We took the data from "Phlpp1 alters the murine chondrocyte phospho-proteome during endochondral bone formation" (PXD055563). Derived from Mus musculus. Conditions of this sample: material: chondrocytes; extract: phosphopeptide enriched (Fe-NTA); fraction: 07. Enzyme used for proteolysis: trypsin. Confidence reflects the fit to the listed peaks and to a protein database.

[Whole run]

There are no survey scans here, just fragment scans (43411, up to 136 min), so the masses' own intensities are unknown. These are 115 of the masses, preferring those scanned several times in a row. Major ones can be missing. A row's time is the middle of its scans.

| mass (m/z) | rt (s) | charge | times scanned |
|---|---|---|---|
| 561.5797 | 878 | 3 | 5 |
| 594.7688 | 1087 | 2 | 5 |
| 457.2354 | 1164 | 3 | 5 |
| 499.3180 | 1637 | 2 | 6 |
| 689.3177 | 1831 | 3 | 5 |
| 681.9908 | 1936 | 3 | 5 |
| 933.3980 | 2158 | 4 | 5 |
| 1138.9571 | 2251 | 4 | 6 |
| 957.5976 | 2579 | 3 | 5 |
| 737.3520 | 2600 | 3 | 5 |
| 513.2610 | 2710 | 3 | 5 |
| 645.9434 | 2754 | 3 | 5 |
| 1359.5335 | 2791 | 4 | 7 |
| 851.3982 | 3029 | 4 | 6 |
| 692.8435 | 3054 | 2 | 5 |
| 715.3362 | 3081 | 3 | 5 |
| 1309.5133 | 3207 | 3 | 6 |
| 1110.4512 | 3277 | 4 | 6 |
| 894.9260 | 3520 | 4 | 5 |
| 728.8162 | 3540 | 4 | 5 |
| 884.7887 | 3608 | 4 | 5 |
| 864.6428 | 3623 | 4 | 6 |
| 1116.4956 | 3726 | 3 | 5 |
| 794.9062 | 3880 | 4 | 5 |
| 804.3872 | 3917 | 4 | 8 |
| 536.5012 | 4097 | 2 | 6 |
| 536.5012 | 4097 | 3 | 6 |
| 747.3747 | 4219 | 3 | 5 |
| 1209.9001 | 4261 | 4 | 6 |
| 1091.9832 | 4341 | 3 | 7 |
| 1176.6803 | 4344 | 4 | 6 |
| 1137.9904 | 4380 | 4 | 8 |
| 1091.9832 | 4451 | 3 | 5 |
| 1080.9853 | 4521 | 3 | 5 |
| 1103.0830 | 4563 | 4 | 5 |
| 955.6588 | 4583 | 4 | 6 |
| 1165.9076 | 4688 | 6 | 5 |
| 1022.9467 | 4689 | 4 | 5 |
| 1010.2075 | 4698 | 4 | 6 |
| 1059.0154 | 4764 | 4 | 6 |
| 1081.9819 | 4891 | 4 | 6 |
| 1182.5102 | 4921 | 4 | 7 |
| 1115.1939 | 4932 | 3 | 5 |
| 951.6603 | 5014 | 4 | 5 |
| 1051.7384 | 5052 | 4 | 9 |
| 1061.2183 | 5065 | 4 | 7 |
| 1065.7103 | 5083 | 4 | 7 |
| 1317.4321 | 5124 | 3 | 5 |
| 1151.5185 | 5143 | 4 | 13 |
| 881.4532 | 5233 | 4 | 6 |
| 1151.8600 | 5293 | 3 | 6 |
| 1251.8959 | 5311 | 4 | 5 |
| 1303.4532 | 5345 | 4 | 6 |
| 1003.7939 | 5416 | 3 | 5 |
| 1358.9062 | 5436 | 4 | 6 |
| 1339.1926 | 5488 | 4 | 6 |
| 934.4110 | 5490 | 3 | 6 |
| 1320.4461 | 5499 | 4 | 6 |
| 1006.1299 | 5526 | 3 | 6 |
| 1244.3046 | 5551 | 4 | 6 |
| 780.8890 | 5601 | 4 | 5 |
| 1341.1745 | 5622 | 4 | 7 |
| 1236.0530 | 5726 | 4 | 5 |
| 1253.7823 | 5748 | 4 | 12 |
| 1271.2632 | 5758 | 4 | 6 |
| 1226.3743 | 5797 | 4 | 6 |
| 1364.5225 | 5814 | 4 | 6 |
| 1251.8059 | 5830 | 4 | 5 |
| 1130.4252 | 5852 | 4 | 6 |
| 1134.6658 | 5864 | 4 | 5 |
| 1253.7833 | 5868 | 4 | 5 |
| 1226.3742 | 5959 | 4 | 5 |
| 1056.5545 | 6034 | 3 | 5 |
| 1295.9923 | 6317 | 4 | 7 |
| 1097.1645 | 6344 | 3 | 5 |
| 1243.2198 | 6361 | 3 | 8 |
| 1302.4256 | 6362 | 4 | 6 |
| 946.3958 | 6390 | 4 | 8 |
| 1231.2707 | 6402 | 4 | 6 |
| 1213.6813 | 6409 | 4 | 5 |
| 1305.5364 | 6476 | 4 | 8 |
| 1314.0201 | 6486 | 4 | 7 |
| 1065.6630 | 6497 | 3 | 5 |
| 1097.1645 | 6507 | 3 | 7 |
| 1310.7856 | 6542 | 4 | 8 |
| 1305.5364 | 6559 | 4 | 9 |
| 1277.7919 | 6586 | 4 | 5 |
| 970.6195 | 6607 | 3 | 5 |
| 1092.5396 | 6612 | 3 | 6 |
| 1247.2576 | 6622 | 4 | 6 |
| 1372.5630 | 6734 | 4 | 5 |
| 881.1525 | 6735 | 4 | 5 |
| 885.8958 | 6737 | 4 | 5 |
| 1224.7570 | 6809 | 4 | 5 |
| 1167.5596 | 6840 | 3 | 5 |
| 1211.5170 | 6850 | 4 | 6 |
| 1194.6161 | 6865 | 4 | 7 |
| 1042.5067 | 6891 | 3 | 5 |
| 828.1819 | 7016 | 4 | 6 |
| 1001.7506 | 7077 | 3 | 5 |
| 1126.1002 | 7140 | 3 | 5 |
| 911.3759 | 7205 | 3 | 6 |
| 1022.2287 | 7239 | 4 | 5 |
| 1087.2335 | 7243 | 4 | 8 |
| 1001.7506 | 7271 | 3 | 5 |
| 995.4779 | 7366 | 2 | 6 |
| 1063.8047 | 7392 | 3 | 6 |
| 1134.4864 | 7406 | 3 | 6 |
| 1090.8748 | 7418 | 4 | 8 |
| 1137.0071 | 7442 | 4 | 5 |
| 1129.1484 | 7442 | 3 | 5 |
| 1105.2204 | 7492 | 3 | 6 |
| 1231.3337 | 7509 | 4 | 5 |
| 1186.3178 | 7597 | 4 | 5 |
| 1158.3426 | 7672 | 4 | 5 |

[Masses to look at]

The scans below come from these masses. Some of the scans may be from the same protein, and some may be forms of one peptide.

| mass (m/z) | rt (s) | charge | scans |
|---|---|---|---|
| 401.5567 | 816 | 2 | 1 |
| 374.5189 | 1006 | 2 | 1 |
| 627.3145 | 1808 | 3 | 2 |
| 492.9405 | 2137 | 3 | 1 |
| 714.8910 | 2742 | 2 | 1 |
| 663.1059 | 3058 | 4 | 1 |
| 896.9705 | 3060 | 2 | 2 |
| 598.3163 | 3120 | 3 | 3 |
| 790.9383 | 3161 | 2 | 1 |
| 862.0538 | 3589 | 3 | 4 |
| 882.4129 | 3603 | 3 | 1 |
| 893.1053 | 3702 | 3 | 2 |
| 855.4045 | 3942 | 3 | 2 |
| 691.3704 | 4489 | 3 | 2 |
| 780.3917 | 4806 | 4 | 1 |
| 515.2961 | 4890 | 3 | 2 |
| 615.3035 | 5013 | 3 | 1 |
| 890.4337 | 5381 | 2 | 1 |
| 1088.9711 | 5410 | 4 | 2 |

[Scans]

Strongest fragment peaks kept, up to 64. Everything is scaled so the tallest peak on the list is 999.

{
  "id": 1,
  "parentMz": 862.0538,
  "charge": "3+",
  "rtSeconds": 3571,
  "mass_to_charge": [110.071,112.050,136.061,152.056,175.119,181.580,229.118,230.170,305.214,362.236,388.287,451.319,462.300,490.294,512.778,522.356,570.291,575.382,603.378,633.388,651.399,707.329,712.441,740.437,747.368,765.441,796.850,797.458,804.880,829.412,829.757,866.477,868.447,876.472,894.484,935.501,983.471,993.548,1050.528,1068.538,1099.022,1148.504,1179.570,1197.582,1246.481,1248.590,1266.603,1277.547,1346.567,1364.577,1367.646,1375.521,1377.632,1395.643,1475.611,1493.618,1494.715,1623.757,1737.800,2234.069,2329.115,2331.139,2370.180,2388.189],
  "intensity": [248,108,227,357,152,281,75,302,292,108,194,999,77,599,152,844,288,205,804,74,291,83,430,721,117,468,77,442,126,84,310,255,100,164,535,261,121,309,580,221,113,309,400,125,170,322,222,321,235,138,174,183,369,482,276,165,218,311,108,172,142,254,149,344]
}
Match: [TMTpro]-GQLHGS[Phospho]SDES[Phospho]EVENEAK[TMTpro]
Chance of being right: 40%
Other candidates: [TMTpro]-GQLHGS[Phospho]S[Phospho]DESEVENEAK[TMTpro] (35%); [TMTpro]-GQLHGSS[Phospho]DES[Phospho]EVENEAK[TMTpro] (25%)
The peaks do not settle the modification site.
Protein: U3 small nucleolar RNA-associated protein 18 homolog (Utp18, Q5SSI6)
Assignments under the best match: H immonium at 110.071 | internal EV at 229.118 | cleaved tag at 305.214 | b1 at 362.236 | y1 at 451.319 | a2 at 462.300 | b2 at 490.294 | y2 at 522.356 | a3 at 575.382 | b3 at 603.378 | y3-18 at 633.388 | y3 at 651.399 | a4 at 712.441 | b4 at 740.437 | y4 at 765.441 | b12-98^2 at 796.850 | b5 at 797.458 | b6-98 at 866.477 | y5-18 at 876.472 | y5 at 894.484 | y6 at 993.548 | b8-98 at 1068.538 | b8-18 at 1148.504 | b9-98 at 1197.582 | b9-18 at 1277.547 | b10-98 at 1364.577 | b11-98 at 1493.618

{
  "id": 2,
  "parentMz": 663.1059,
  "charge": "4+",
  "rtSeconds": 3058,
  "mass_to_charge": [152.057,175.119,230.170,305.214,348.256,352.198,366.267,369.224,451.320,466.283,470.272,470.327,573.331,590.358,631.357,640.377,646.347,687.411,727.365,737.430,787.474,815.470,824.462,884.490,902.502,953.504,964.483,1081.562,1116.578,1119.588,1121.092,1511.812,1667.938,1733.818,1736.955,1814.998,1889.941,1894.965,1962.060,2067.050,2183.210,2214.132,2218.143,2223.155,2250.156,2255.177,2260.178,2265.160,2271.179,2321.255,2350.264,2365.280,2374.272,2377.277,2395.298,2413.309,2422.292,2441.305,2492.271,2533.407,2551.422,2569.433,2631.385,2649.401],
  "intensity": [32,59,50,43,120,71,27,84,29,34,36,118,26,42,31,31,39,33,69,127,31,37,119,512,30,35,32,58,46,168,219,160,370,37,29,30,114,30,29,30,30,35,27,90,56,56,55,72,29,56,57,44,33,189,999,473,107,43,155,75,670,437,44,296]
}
Match: [TMTpro]-ERPQS[Phospho]PGK[TMTpro]QESPGITPPR
Chance of being right: 99%
Protein: Proliferation marker protein Ki-67 (Mki67, E9PVX6)
Assignments: y1 at 175.119 | cleaved tag at 305.214 | y3-17 at 352.198 | y3 at 369.224 | y4 at 470.272 | b2-17 at 573.331 | b2 at 590.358 | y6 at 640.377 | b3 at 687.411 | y7 at 737.430 | a4 at 787.474 | b4 at 815.470 | y8 at 824.462 | b5-98 at 884.490 | y9 at 953.504 | y10 at 1081.562 | y13 at 1667.938 | y14-98 at 1736.955 | b11-98 at 1814.998 | b11-18 at 1894.965 | y16-98 at 1962.060 | b13 at 2067.050 | b15-98 at 2183.210 | parent at 2649.401

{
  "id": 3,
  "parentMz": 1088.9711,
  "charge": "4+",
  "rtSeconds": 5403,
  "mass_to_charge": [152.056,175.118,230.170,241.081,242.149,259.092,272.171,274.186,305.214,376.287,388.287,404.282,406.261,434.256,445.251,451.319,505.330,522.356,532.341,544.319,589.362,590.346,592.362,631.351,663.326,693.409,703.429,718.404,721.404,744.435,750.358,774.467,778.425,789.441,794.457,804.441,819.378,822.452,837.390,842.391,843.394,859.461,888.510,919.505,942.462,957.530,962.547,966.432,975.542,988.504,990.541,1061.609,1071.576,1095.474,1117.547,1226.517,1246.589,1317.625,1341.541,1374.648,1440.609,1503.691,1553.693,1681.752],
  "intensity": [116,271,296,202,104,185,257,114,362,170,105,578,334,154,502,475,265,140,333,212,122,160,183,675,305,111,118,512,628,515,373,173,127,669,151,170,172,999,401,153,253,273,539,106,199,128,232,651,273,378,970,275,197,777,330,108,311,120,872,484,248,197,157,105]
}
Match: [TMTpro]-ENDSSEEMDVLQASS[Phospho]PVSDDTTQEGAEEEDISVGNVR
Chance of being right: 60%
Other candidates: [TMTpro]-ENDSSEEMDVLQAS[Phospho]SPVSDDTTQEGAEEEDISVGNVR (15%); [TMTpro]-ENDSSEEMDVLQASSPVS[Phospho]DDTTQEGAEEEDISVGNVR (15%); [TMTpro]-ENDSSEEMDVLQASSPVSDDT[Phospho]TQEGAEEEDISVGNVR (5%)
The peaks do not settle the modification site.
Protein: Sister chromatid cohesion protein PDS5 homolog B (Pds5b, Q4VA53)
Assignments under the best match: y1 at 175.118 | internal EE-18 at 241.081 | internal LQ at 242.149 | internal EE at 259.092 | y2 at 274.186 | cleaved tag at 305.214 | a1 at 406.261 | b1 at 434.256 | y4 at 445.251 | y5 at 544.319 | y6 at 631.351 | b3 at 663.326 | y7 at 744.435 | b4 at 750.358 | b5-18 at 819.378 | b5 at 837.390 | y8 at 859.461 | b6 at 966.432 | y9 at 988.504 | b7 at 1095.474 | y10 at 1117.547 | b8 at 1226.517 | y11 at 1246.589 | y12 at 1317.625 | b9 at 1341.541 | y13 at 1374.648 | b10 at 1440.609 | y14 at 1503.691 | b11 at 1553.693 | b12 at 1681.752

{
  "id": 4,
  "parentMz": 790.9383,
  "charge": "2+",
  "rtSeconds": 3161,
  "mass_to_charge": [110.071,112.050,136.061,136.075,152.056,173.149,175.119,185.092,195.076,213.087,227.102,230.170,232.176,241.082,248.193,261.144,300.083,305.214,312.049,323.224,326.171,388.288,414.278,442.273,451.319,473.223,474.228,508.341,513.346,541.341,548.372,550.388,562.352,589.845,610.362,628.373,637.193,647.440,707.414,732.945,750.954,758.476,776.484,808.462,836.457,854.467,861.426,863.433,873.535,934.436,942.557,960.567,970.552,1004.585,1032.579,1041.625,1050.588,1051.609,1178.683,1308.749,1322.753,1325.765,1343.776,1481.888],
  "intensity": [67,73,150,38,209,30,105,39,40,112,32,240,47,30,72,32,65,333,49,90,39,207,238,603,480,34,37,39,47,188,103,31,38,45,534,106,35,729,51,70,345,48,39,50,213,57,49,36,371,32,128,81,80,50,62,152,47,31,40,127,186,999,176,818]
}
Match: [TMTpro]-HVS[Phospho]PEPVK[TMTpro]
Chance of being right: 99%
Protein: Proliferation marker protein Ki-67 (Mki67, E9PVX6)
Assignments: H immonium at 110.071 | internal PE at 227.102 | cleaved tag at 305.214 | internal EPV at 326.171 | a1 at 414.278 | b1 at 442.273 | y1 at 451.319 | a2 at 513.346 | b2 at 541.341 | y2 at 550.388 | b3-98 at 610.362 | y3 at 647.440 | b4-98 at 707.414 | y4-18 at 758.476 | y4 at 776.484 | b5-98 at 836.457 | y5 at 873.535 | b5 at 934.436 | y6-98 at 942.557 | b7-98 at 1032.579 | y7-98 at 1041.625

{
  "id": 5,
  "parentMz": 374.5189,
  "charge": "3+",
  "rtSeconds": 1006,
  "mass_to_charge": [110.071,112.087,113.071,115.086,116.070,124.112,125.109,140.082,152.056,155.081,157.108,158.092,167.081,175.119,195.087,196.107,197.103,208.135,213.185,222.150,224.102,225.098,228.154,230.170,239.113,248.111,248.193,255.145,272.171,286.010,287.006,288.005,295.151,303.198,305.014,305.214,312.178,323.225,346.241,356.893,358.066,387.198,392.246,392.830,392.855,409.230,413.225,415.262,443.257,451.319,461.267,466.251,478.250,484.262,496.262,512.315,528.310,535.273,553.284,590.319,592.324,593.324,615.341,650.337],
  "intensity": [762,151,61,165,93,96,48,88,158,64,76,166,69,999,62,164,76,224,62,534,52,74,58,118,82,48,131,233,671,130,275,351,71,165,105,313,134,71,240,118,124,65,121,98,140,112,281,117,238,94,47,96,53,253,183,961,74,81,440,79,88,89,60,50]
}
Match: [TMTpro]-SS[Phospho]PGPHR
Chance of being right: 80%
Other candidates: [TMTpro]-S[Phospho]SPGPHR (15%)
The peaks do not settle the modification site.
Protein: Endoribonuclease ZC3H12A (Zc3h12a, Q5D1E7)
Assignments under the best match: H immonium at 110.071 | R-17 immonium at 112.087 | y1-18 at 157.108 | y1-17 at 158.092 | y1 at 175.119 | y2-17 at 295.151 | cleaved tag at 305.214 | y2 at 312.178 | b1 at 392.246 | y3 at 409.230 | b2-98 at 461.267 | y4 at 466.251 | b4-98 at 615.341

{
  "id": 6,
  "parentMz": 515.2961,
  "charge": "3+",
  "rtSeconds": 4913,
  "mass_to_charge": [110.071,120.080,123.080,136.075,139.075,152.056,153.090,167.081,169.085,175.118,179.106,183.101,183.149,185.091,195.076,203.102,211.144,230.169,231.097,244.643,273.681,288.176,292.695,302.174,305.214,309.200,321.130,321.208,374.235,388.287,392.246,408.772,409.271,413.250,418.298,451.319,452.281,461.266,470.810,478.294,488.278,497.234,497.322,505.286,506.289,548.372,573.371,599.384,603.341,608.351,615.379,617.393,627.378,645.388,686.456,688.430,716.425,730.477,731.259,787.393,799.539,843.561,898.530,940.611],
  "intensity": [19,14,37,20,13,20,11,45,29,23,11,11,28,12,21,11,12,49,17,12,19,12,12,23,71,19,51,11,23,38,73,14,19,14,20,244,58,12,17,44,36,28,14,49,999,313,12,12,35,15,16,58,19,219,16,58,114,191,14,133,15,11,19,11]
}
Match: [TMTpro]-SNPLLS[Phospho]PK[TMTpro]
Chance of being right: 99%
Protein: Proliferation marker protein Ki-67 (Mki67, E9PVX6)
Assignments: internal PL-28 at 183.149 | internal PL at 211.144 | cleaved tag at 305.214 | y3-98^2 at 309.200 | b1 at 392.246 | y1 at 451.319 | y6-98^2 at 470.810 | a2 at 478.294 | b2-18 at 488.278 | b2 at 506.289 | y2 at 548.372 | b3 at 603.341 | y3-98 at 617.393 | a4 at 688.430 | b4 at 716.425 | y4-98 at 730.477 | y5-98 at 843.561 | b6-98 at 898.530 | y6-98 at 940.611

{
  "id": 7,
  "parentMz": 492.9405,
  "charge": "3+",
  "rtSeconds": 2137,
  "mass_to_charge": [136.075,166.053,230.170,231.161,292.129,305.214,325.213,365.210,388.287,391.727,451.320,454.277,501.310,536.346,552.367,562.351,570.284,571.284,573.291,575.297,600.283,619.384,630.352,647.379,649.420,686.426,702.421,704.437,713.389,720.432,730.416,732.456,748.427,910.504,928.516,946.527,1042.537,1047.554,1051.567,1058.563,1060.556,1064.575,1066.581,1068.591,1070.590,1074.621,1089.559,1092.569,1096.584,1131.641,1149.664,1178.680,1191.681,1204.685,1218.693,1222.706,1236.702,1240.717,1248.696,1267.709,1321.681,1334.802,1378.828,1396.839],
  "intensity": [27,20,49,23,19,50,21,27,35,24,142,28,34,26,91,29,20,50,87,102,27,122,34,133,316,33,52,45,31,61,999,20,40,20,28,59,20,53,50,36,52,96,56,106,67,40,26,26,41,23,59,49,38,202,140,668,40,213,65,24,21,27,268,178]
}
Match: [TMTpro]-RGET[Phospho]PTK[TMTpro]
Chance of being right: 99%
Protein: Proliferation marker protein Ki-67 (Mki67, E9PVX6)
Assignments: b1^2 at 231.161 | cleaved tag at 305.214 | y3^2 at 325.213 | y1 at 451.320 | b2-17 at 501.310 | y2 at 552.367 | a3 at 619.384 | b3-17 at 630.352 | b3 at 647.379 | y3 at 649.420 | b4-98 at 730.416 | y4-98 at 732.456 | b6-98 at 928.516

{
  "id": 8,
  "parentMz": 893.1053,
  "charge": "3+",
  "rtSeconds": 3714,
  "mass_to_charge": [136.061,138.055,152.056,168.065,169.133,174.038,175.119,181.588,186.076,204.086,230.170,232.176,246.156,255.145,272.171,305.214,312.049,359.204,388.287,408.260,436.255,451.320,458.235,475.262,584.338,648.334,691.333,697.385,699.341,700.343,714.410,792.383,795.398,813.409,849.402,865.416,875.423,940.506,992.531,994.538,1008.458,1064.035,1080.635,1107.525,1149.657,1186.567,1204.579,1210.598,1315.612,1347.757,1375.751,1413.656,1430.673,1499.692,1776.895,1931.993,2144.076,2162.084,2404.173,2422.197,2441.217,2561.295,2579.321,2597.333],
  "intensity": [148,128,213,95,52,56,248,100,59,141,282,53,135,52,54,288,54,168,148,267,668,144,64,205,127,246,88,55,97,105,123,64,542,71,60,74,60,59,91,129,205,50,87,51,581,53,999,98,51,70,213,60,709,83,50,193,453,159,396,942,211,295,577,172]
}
Match: [TMTpro]-MPDK[TMTpro]S[Phospho]PEPVDTTSETQAR
Chance of being right: 99%
Protein: Proliferation marker protein Ki-67 (Mki67, E9PVX6)
Assignments: y1 at 175.119 | y2 at 246.156 | cleaved tag at 305.214 | a1 at 408.260 | b1 at 436.255 | y4-17 at 458.235 | y4 at 475.262 | b3 at 648.334 | y6 at 691.333 | y7 at 792.383 | y8-18 at 875.423 | y9 at 1008.458 | b4 at 1080.635 | y10 at 1107.525 | b5-98 at 1149.657 | y11-18 at 1186.567 | y11 at 1204.579 | y12-18 at 1315.612 | b7-98 at 1375.751 | y13-17 at 1413.656 | y13 at 1430.673 | y14-98 at 1499.692 | y15-98 at 1931.993 | y17-98 at 2144.076

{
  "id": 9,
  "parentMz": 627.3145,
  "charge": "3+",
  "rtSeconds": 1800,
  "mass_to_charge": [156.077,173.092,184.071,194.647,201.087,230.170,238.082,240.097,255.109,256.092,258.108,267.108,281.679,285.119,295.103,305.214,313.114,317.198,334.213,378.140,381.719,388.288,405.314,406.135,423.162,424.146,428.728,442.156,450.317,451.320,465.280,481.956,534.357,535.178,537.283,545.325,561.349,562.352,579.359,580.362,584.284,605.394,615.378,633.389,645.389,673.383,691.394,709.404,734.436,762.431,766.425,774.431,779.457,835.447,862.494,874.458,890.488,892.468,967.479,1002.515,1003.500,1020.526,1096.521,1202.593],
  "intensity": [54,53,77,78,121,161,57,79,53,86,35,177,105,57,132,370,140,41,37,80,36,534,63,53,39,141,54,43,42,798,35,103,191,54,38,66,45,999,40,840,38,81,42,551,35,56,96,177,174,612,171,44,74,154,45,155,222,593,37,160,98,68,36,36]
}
Match: [TMTpro]-GLSADSPASDGS[Phospho]K[TMTpro]
Chance of being right: 45%
Other candidates: [TMTpro]-GLSADSPAS[Phospho]DGSK[TMTpro] (40%); another sequence or form (15%)
The peaks do not settle the modification site.
Protein: Proliferation marker protein Ki-67 (Mki67, E9PVX6)
Assignments under the best match: cleaved tag at 305.214 | y1 at 451.320 | a3 at 534.357 | b3 at 562.352 | a4 at 605.394 | b4-18 at 615.378 | b4 at 633.389 | b6 at 835.447

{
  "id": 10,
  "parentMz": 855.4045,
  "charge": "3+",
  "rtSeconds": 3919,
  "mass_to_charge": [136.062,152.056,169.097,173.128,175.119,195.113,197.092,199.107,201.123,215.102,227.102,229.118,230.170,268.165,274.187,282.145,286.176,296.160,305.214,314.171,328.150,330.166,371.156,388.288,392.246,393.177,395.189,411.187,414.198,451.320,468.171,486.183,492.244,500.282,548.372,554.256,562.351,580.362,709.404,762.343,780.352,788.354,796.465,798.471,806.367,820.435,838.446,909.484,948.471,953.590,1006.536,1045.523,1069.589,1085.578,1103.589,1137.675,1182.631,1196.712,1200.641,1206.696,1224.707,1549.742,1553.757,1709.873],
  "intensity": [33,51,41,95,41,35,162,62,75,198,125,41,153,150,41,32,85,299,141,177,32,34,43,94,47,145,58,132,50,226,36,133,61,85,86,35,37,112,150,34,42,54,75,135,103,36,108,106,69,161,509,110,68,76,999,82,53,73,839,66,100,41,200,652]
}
Match: [Acetyl]-ATVEPETT[Phospho]PTTNPPPAEEEK[TMTpro]
Chance of being right: 65%
Other candidates: [Acetyl]-ATVEPET[Phospho]TPTTNPPPAEEEK[TMTpro] (15%); [Acetyl]-ATVEPETTPT[Phospho]TNPPPAEEEK[TMTpro] (15%); [Acetyl]-ATVEPETTPTT[Phospho]NPPPAEEEK[TMTpro] (5%)
The peaks do not settle the modification site.
Protein: Eukaryotic translation initiation factor 4E (Eif4e, P63073)
Assignments under the best match: internal PA at 169.097 | internal TV-28 at 173.128 | internal PP at 195.113 | b2-18 at 197.092 | internal PT at 199.107 | internal TV at 201.123 | b2 at 215.102 | internal EP at 227.102 | internal VE at 229.118 | a3 at 286.176 | b3-18 at 296.160 | cleaved tag at 305.214 | b3 at 314.171 | internal PET at 328.150 | internal TVE at 330.166 | internal PPAE at 395.189 | internal PTTN at 414.198 | y1 at 451.320 | internal PPPAE at 492.244 | y2-18 at 562.351 | y2 at 580.362 | y3 at 709.404 | y4-18 at 820.435 | y4 at 838.446 | y5 at 909.484 | y6 at 1006.536 | y7-18 at 1085.578 | y7 at 1103.589 | y8-18 at 1182.631 | y8 at 1200.641

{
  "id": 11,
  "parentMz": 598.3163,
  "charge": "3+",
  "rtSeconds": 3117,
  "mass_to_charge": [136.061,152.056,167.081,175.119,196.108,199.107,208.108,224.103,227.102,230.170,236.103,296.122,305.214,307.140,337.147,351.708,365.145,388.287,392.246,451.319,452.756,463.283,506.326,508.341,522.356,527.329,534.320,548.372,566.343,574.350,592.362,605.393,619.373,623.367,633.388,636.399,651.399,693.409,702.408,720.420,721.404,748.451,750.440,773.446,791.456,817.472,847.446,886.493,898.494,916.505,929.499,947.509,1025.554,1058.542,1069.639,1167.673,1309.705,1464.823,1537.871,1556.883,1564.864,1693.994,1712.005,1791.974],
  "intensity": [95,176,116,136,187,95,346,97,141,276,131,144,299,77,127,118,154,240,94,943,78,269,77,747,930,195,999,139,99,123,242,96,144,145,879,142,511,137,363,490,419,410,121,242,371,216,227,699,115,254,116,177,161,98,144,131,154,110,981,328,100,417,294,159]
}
Match: [TMTpro]-SAAVSASS[Phospho]PEAK[TMTpro]
Chance of being right: 95%
Protein: DNA mismatch repair protein Msh6 (Msh6, P54276)
Assignments: internal PE-28 at 199.107 | internal PE at 227.102 | cleaved tag at 305.214 | b1 at 392.246 | y1 at 451.319 | y6-98^2 at 452.756 | b2 at 463.283 | a3 at 506.326 | y2 at 522.356 | b3 at 534.320 | a4 at 605.393 | b4 at 633.388 | y3 at 651.399 | b5-18 at 702.408 | b5 at 720.420 | y4 at 748.451 | b6-18 at 773.446 | b6 at 791.456 | y5-98 at 817.472 | b8-98 at 947.509

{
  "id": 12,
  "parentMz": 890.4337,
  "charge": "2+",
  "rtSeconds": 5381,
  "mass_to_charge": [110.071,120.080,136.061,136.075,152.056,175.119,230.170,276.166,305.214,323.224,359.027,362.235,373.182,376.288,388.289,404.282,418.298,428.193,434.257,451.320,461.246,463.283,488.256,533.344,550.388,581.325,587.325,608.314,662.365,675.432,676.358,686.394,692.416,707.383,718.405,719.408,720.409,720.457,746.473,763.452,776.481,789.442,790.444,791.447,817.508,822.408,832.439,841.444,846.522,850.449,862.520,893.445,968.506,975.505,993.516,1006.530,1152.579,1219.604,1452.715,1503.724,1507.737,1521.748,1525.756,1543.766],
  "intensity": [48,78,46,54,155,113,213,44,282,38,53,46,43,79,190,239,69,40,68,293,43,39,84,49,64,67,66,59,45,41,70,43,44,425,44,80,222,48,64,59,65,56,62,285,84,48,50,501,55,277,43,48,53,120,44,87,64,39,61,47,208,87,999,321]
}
Match: [TMTpro]-GTSGS[Phospho]LADVFANTR
Chance of being right: 55%
Other candidates: [TMTpro]-GTS[Phospho]GSLADVFANTR (40%)
The peaks do not settle the modification site.
Protein: Disco-interacting protein 2 homolog B (Dip2b, Q3UH60)
Assignments under the best match: F immonium at 120.080 | y1 at 175.119 | y2 at 276.166 | cleaved tag at 305.214 | b1 at 362.235 | y3-17 at 373.182 | y4 at 461.246 | b2 at 463.283 | y5 at 608.314 | b5-98 at 676.358 | y6 at 707.383 | b6-98 at 789.442 | y7 at 822.408 | parent-98^2 at 841.444 | y8 at 893.445 | b8-98 at 975.505 | y9 at 1006.530 | y12-98 at 1219.604

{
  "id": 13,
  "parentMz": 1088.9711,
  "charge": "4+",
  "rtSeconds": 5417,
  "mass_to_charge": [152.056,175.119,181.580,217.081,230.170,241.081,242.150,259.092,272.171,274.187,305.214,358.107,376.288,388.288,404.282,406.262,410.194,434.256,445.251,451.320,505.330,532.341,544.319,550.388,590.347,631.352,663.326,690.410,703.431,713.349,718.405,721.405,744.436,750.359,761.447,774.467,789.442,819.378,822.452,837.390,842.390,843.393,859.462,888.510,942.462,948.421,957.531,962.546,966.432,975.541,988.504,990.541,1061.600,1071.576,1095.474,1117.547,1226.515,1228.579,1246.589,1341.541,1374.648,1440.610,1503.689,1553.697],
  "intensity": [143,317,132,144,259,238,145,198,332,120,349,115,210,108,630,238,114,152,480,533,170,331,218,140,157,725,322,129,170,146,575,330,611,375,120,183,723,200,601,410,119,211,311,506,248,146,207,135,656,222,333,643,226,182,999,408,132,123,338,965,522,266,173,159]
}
Match: [TMTpro]-ENDSSEEMDVLQASS[Phospho]PVSDDTTQEGAEEEDISVGNVR
Chance of being right: 60%
Other candidates: [TMTpro]-ENDSSEEMDVLQAS[Phospho]SPVSDDTTQEGAEEEDISVGNVR (15%); [TMTpro]-ENDSSEEMDVLQASSPVS[Phospho]DDTTQEGAEEEDISVGNVR (15%); [TMTpro]-ENDSSEEMDVLQASSPVSDDT[Phospho]TQEGAEEEDISVGNVR (5%)
The peaks do not settle the modification site.
Protein: Sister chromatid cohesion protein PDS5 homolog B (Pds5b, Q4VA53)
Assignments under the best match: y1 at 175.119 | internal SE at 217.081 | internal EE-18 at 241.081 | internal LQ at 242.150 | internal EE at 259.092 | y2 at 274.187 | cleaved tag at 305.214 | a1 at 406.262 | b1 at 434.256 | y4 at 445.251 | y5 at 544.319 | y6 at 631.352 | b3 at 663.326 | y7 at 744.436 | b4 at 750.359 | b5-18 at 819.378 | b5 at 837.390 | y8 at 859.462 | b6-18 at 948.421 | b6 at 966.432 | y9 at 988.504 | b7 at 1095.474 | y10 at 1117.547 | b8 at 1226.515 | y11-18 at 1228.579 | y11 at 1246.589 | b9 at 1341.541 | y13 at 1374.648 | b10 at 1440.610 | y14 at 1503.689 | b11 at 1553.697

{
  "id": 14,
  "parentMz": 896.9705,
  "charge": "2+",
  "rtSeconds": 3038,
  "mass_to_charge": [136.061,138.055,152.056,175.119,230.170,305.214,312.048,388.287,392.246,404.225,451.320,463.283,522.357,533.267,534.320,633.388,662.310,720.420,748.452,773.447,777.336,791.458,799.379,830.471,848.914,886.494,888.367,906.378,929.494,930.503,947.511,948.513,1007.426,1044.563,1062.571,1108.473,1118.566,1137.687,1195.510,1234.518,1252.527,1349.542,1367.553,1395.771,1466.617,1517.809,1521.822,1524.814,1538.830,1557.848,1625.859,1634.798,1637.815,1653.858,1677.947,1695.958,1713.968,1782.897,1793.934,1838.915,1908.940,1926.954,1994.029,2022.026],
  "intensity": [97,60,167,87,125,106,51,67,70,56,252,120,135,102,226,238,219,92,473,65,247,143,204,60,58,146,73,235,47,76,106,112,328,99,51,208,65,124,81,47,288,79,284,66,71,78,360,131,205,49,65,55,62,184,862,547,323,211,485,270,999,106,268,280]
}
Same neutral mass as scan 11, at another charge. Recurring here: scan 11's b2, b3, b4, b5, b6, y1, y2 and y4.
Match: [TMTpro]-SAAVSASS[Phospho]PEAK[TMTpro]
Chance of being right: 90%
Other candidates: [TMTpro]-SAAVSAS[Phospho]SPEAK[TMTpro] (10%)
The peaks do not settle the modification site.
Protein: DNA mismatch repair protein Msh6 (Msh6, P54276)
Assignments under the best match: cleaved tag at 305.214 | b1 at 392.246 | y1 at 451.320 | b2 at 463.283 | y2 at 522.357 | b3 at 534.320 | b4 at 633.388 | b5 at 720.420 | y4 at 748.452 | b6-18 at 773.447 | b6 at 791.458 | b8-98 at 947.511 | b8-98 iso1 at 948.513 | b9-98 at 1044.563 | y8-98 at 1062.571

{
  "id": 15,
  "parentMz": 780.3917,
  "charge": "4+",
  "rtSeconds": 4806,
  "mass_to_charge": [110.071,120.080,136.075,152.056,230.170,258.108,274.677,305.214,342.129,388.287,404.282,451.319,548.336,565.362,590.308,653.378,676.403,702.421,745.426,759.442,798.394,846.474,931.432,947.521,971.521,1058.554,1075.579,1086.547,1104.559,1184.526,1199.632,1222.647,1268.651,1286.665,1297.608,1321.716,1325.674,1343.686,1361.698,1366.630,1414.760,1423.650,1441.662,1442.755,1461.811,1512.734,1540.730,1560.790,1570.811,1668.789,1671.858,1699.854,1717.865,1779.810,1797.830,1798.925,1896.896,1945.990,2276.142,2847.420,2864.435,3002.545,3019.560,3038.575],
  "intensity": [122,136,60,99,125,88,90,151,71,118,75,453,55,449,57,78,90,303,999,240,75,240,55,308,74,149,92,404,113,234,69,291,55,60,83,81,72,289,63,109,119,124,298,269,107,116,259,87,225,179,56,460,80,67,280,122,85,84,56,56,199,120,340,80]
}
Match: [TMTpro]-RSQS[Phospho]PEDLSGVQEVFQTSGHNK[TMTpro]
Chance of being right: 99%
Protein: Proliferation marker protein Ki-67 (Mki67, E9PVX6)
Assignments: H immonium at 110.071 | F immonium at 120.080 | internal QE at 258.108 | b2^2 at 274.677 | cleaved tag at 305.214 | internal PED at 342.129 | y1 at 451.319 | y2-17 at 548.336 | y2 at 565.362 | b3 at 676.403 | y3 at 702.421 | b4-98 at 745.426 | y4 at 759.442 | y5 at 846.474 | y6 at 947.521 | b6-98 at 971.521 | y7-17 at 1058.554 | y7 at 1075.579 | b7-98 at 1086.547 | b7 at 1184.526 | b8-98 at 1199.632 | y8 at 1222.647 | b9-98 at 1286.665 | b8 at 1297.608 | y9 at 1321.716 | b10-98 at 1343.686 | b9-18 at 1366.630 | b10-18 at 1423.650 | b10 at 1441.662 | b11-98 at 1442.755 | a11 at 1512.734 | b11 at 1540.730 | b12-98 at 1570.811 | b12 at 1668.789 | b13-98 at 1699.854 | y13-17 at 1717.865 | b13-18 at 1779.810 | b13 at 1797.830 | b14-98 at 1798.925 | b14 at 1896.896 | b15-98 at 1945.990 | y18 at 2276.142

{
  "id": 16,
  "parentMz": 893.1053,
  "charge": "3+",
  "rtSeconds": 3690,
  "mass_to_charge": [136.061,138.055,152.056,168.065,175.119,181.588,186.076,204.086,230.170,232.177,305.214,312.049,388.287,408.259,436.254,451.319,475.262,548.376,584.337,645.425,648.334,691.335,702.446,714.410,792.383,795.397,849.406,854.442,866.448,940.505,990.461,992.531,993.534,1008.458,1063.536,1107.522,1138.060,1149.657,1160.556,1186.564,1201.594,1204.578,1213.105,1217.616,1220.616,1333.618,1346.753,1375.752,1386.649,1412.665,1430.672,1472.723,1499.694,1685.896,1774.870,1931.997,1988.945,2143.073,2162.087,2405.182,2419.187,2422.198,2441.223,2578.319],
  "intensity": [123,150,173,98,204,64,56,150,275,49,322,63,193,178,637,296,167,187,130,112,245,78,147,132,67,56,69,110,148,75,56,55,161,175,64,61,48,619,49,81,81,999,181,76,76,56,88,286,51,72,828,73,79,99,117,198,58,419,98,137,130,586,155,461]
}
Same precursor as scan 8 and at about the same time. Shared peaks include that scan's y1, y4, y6, y7, y9, y10, y11 and y13.
Match: [TMTpro]-MPDK[TMTpro]S[Phospho]PEPVDTTSETQAR
Chance of being right: 99%
Protein: Proliferation marker protein Ki-67 (Mki67, E9PVX6)
Assignments: y1 at 175.119 | cleaved tag at 305.214 | a1 at 408.259 | b1 at 436.254 | y4 at 475.262 | b3 at 648.334 | y6 at 691.335 | y7 at 792.383 | y9 at 1008.458 | y10 at 1107.522 | b5-98 at 1149.657 | y11-18 at 1186.564 | y11 at 1204.578 | y12 at 1333.618 | b7-98 at 1375.752 | y13-18 at 1412.665 | y13 at 1430.672 | y14-98 at 1499.694 | y15-98 at 1931.997

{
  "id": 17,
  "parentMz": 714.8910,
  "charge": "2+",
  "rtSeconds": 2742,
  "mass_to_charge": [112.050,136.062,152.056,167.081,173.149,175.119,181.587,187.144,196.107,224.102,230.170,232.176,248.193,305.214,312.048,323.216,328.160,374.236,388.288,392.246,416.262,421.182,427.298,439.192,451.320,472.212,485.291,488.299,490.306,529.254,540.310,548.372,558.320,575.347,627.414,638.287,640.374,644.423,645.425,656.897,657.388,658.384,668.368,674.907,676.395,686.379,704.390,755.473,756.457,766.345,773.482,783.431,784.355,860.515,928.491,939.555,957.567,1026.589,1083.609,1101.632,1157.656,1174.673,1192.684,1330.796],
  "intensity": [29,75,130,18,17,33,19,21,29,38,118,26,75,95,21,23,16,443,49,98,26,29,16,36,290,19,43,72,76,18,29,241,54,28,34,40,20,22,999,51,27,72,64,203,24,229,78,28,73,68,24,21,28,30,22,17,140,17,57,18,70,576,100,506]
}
Match: [TMTpro]-S[Phospho]PSQPPK[TMTpro]
Chance of being right: 99%
Protein: Sister chromatid cohesion protein PDS5 homolog B (Pds5b, Q4VA53)
Assignments: cleaved tag at 305.214 | y1 at 451.320 | b1 at 472.212 | y2 at 548.372 | b3-98 at 558.320 | y3-18 at 627.414 | b3-18 at 638.287 | y3 at 645.425 | b4-98 at 686.379 | y4-18 at 755.473 | y4-17 at 756.457 | b4-18 at 766.345 | y4 at 773.482 | b5-98 at 783.431 | b4 at 784.355 | y5 at 860.515 | y6-18 at 939.555 | y6 at 957.567

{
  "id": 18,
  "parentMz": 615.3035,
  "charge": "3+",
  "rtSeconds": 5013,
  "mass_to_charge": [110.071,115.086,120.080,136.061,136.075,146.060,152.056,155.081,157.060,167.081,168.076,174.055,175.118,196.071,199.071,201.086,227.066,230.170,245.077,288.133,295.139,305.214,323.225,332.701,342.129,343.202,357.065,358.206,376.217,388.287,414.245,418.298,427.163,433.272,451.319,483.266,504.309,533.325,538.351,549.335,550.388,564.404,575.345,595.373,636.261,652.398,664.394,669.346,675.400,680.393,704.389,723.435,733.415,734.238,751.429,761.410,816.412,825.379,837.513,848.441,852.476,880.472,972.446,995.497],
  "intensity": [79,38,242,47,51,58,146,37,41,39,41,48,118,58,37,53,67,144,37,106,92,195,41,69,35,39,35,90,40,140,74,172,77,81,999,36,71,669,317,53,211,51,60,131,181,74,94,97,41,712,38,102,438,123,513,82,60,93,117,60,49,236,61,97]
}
Match: [TMTpro]-LDFAEN[Deamidated]SS[Phospho]GSK[TMTpro]
Chance of being right: 90%
Protein: Proliferation marker protein Ki-67 (Mki67, E9PVX6)
Assignments: F immonium at 120.080 | internal AE at 201.086 | internal EN[Deamidated]-18 at 227.066 | internal EN[Deamidated] at 245.077 | cleaved tag at 305.214 | y4-98^2 at 332.701 | y5-98^2 at 376.217 | b1 at 418.298 | y1 at 451.319 | b2 at 533.325 | y2 at 538.351 | y3 at 595.373 | a3 at 652.398 | y4-98 at 664.394 | b3 at 680.393 | a4 at 723.435 | b4-18 at 733.415 | b4 at 751.429 | a5 at 852.476 | b5 at 880.472 | b6 at 995.497

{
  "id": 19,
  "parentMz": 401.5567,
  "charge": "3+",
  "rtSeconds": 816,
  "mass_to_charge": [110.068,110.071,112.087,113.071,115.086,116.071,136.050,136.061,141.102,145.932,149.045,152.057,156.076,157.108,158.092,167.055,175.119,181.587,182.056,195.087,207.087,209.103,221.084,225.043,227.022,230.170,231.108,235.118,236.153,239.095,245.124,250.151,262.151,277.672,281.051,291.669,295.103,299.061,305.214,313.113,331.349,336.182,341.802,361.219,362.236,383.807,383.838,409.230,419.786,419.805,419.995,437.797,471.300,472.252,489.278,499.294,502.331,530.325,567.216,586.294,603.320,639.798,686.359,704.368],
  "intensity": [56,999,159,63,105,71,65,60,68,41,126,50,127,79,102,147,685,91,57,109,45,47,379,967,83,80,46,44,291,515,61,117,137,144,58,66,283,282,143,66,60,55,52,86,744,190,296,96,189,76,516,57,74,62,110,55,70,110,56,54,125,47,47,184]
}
Match: [TMTpro]-GHTNQVSR
Chance of being right: 99%
Protein: WD repeat-containing protein 1 (Wdr1, O88342)
Assignments: H immonium at 110.071 | R-17 immonium at 112.087 | y1-18 at 157.108 | y1-17 at 158.092 | y1 at 175.119 | y2-17 at 245.124 | b2^2 at 250.151 | y2 at 262.151 | b3-18^2 at 291.669 | cleaved tag at 305.214 | y3 at 361.219 | b1 at 362.236 | a2 at 471.300 | y4-17 at 472.252 | y4 at 489.278 | b2 at 499.294 | y5-17 at 586.294 | y5 at 603.320 | y6-18 at 686.359 | y6 at 704.368

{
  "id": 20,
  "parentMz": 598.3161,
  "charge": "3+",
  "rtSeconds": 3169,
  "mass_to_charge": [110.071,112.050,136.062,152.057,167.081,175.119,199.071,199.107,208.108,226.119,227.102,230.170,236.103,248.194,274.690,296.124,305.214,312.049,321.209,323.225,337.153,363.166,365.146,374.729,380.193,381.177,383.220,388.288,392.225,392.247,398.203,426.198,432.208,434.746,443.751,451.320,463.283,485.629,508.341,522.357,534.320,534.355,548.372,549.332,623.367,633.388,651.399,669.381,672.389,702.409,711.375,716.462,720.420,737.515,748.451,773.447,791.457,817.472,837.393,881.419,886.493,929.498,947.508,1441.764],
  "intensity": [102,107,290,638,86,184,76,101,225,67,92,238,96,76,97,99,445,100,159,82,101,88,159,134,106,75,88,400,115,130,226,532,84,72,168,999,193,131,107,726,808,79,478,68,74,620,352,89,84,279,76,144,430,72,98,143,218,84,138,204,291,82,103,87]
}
Same neutral mass as scan 14, at another charge, but 2 min later. The peaks in common include scan 14's b2, b3, b4, b5, b6, y1, y2 and y4.
Match: [TMTpro]-SAAVSASS[Phospho]PEAK[TMTpro]
Chance of being right: 85%
Other candidates: [TMTpro]-SAAVSAS[Phospho]SPEAK[TMTpro] (15%)
The peaks do not settle the modification site.
Protein: DNA mismatch repair protein Msh6 (Msh6, P54276)
Assignments under the best match: internal PE-28 at 199.107 | internal PE at 227.102 | cleaved tag at 305.214 | y4^2 at 374.729 | b1 at 392.247 | y1 at 451.320 | b2 at 463.283 | y2 at 522.357 | b3 at 534.320 | b4 at 633.388 | y3 at 651.399 | b5-18 at 702.409 | b5 at 720.420 | y4 at 748.451 | b6-18 at 773.447 | b6 at 791.457 | y5-98 at 817.472 | b8-98 at 947.508

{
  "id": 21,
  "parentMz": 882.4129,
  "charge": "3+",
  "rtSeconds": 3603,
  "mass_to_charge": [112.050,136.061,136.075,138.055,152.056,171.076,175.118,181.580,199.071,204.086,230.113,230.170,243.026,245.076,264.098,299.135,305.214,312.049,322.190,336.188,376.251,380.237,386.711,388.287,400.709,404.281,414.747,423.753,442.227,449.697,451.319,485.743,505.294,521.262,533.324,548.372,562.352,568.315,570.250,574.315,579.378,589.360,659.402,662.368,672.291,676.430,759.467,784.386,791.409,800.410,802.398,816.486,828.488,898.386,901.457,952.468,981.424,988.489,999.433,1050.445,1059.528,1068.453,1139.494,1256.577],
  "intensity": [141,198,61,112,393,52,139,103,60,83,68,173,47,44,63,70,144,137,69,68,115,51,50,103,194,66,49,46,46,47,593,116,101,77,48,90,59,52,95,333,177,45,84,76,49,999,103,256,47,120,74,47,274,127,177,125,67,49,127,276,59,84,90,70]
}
Match: [TMTpro]-AES[Phospho]PETSAVESTQST[Phospho]PQK[TMTpro]
Chance of being right: 95%
Protein: Sister chromatid cohesion protein PDS5 homolog B (Pds5b, Q4VA53)
Assignments: internal TQ at 230.113 | cleaved tag at 305.214 | b1 at 376.251 | y4-98^2 at 380.237 | y5-98^2 at 423.753 | y1 at 451.319 | b2 at 505.294 | y2-17 at 562.352 | b3-98 at 574.315 | y2 at 579.378 | y3-17 at 659.402 | b3 at 672.291 | y3 at 676.430 | y4-98 at 759.467 | b5-98 at 800.410 | b5 at 898.386 | b6-98 at 901.457 | b6-18 at 981.424 | b7-98 at 988.489 | b6 at 999.433 | b8-98 at 1059.528 | b7-18 at 1068.453 | b8-18 at 1139.494 | b9 at 1256.577

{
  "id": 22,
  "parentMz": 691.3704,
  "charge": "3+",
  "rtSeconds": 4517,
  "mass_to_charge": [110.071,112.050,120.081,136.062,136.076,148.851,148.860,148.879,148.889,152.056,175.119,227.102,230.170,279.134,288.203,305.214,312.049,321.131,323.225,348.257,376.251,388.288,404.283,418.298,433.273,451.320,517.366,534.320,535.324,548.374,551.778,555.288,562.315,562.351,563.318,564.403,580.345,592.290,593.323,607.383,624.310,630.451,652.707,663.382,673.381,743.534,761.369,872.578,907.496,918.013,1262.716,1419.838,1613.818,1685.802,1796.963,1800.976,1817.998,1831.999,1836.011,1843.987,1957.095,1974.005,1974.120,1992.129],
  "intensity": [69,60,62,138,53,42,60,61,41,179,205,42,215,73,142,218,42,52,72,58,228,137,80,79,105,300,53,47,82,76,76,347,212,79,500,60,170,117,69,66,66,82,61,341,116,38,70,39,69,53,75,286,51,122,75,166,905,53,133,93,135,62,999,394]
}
Match: [TMTpro]-VLLLEANRHS[Phospho]PGPER
Chance of being right: 99%
Protein: CAP-Gly domain-containing linker protein 2 (Clip2, Q9Z0H8)
Assignments: H immonium at 110.071 | y1 at 175.119 | cleaved tag at 305.214 | b1 at 404.283 | b2 at 517.366 | y10-98^2 at 551.778 | y5 at 555.288 | b8^2 at 607.383 | y6-98 at 624.310 | b3 at 630.451 | b4 at 743.534 | y7-98 at 761.369 | b5 at 872.578 | b10-98 at 1419.838

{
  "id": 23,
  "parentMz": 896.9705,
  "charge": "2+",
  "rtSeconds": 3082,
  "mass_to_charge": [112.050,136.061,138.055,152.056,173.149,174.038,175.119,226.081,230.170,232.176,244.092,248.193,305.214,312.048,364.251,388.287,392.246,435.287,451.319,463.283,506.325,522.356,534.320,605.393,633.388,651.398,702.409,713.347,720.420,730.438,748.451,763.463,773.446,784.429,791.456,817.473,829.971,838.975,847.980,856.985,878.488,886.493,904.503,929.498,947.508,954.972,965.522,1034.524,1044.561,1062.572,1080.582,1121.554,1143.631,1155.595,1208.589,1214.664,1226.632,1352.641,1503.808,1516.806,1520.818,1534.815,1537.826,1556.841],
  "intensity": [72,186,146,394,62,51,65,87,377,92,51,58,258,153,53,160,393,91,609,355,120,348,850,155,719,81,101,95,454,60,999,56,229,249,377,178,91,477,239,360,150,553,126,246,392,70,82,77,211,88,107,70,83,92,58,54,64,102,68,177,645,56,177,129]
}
The same precursor as scan 14. The peaks in common include that scan's b2, b3, b4, b5, b6, y1, y2 and y4.
Match: [TMTpro]-SAAVSASS[Phospho]PEAK[TMTpro]
Chance of being right: 99%
Protein: DNA mismatch repair protein Msh6 (Msh6, P54276)
Assignments: cleaved tag at 305.214 | a1 at 364.251 | b1 at 392.246 | a2 at 435.287 | y1 at 451.319 | b2 at 463.283 | a3 at 506.325 | y2 at 522.356 | b3 at 534.320 | a4 at 605.393 | b4 at 633.388 | y3 at 651.398 | b5-18 at 702.409 | b5 at 720.420 | y4-18 at 730.438 | y4 at 748.451 | a6 at 763.463 | b6-18 at 773.446 | b6 at 791.456 | y5-98 at 817.473 | parent-98^2 at 847.980 | b7 at 878.488 | y6-98 at 904.503 | b8-98 at 947.508 | b9-98 at 1044.561 | y8-98 at 1062.572

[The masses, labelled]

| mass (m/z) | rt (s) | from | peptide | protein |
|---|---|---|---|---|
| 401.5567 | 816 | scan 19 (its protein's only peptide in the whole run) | [TMTpro]-GHTNQVSR | Wdr1 (rests on one peptide) |
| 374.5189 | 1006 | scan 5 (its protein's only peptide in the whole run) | [TMTpro]-SS[Phospho]PGPHR (site uncertain) | Zc3h12a (rests on one peptide) |
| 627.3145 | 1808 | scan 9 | [TMTpro]-GLSADSPASDGS[Phospho]K[TMTpro] (site uncertain) | Mki67 |
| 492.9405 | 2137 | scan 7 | [TMTpro]-RGET[Phospho]PTK[TMTpro] | Mki67 |
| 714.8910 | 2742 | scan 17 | [TMTpro]-S[Phospho]PSQPPK[TMTpro] | Pds5b |
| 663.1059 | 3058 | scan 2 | [TMTpro]-ERPQS[Phospho]PGK[TMTpro]QESPGITPPR | Mki67 |
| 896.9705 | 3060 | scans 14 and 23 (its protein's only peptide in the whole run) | [TMTpro]-SAAVSASS[Phospho]PEAK[TMTpro] | Msh6 (rests on one peptide) |
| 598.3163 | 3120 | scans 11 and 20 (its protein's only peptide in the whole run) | [TMTpro]-SAAVSASS[Phospho]PEAK[TMTpro] | Msh6 (rests on one peptide) |
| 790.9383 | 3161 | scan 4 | [TMTpro]-HVS[Phospho]PEPVK[TMTpro] | Mki67 |
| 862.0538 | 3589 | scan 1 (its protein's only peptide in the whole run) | [TMTpro]-GQLHGS[Phospho]SDES[Phospho]EVENEAK[TMTpro] (site uncertain) | Utp18 (rests on one peptide) |
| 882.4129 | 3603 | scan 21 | [TMTpro]-AES[Phospho]PETSAVESTQST[Phospho]PQK[TMTpro] | Pds5b |
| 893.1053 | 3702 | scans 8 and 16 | [TMTpro]-MPDK[TMTpro]S[Phospho]PEPVDTTSETQAR | Mki67 |
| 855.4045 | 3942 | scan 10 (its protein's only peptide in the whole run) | [Acetyl]-ATVEPETT[Phospho]PTTNPPPAEEEK[TMTpro] (site uncertain) | Eif4e (rests on one peptide) |
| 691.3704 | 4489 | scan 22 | [TMTpro]-VLLLEANRHS[Phospho]PGPER | Clip2 |
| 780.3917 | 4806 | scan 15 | [TMTpro]-RSQS[Phospho]PEDLSGVQEVFQTSGHNK[TMTpro] | Mki67 |
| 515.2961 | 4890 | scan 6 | [TMTpro]-SNPLLS[Phospho]PK[TMTpro] | Mki67 |
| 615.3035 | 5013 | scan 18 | [TMTpro]-LDFAEN[Deamidated]SS[Phospho]GSK[TMTpro] | Mki67 |
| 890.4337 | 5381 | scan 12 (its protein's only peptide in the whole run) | [TMTpro]-GTSGS[Phospho]LADVFANTR (site uncertain) | Dip2b (rests on one peptide) |
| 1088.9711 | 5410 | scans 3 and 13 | [TMTpro]-ENDSSEEMDVLQASS[Phospho]PVSDDTTQEGAEEEDISVGNVR (site uncertain) | Pds5b |

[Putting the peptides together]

- Scans 2, 4, 6, 7, 8, 9, 15, 16 and 18: 8 peptides of Proliferation marker protein Ki-67 (Mki67, E9PVX6). These scans cover residues 157-169, 489-495, 513-530, 2248-2258, 2389-2410, 2541-2558, 2929-2936 and 2978-2985 of its 3177 residues.
- Scans 3, 13, 17 and 21: 3 peptides of Sister chromatid cohesion protein PDS5 homolog B (Pds5b, Q4VA53). These scans cover residues 1354-1371, 1381-1387 and 1401-1437 of its 1446 residues.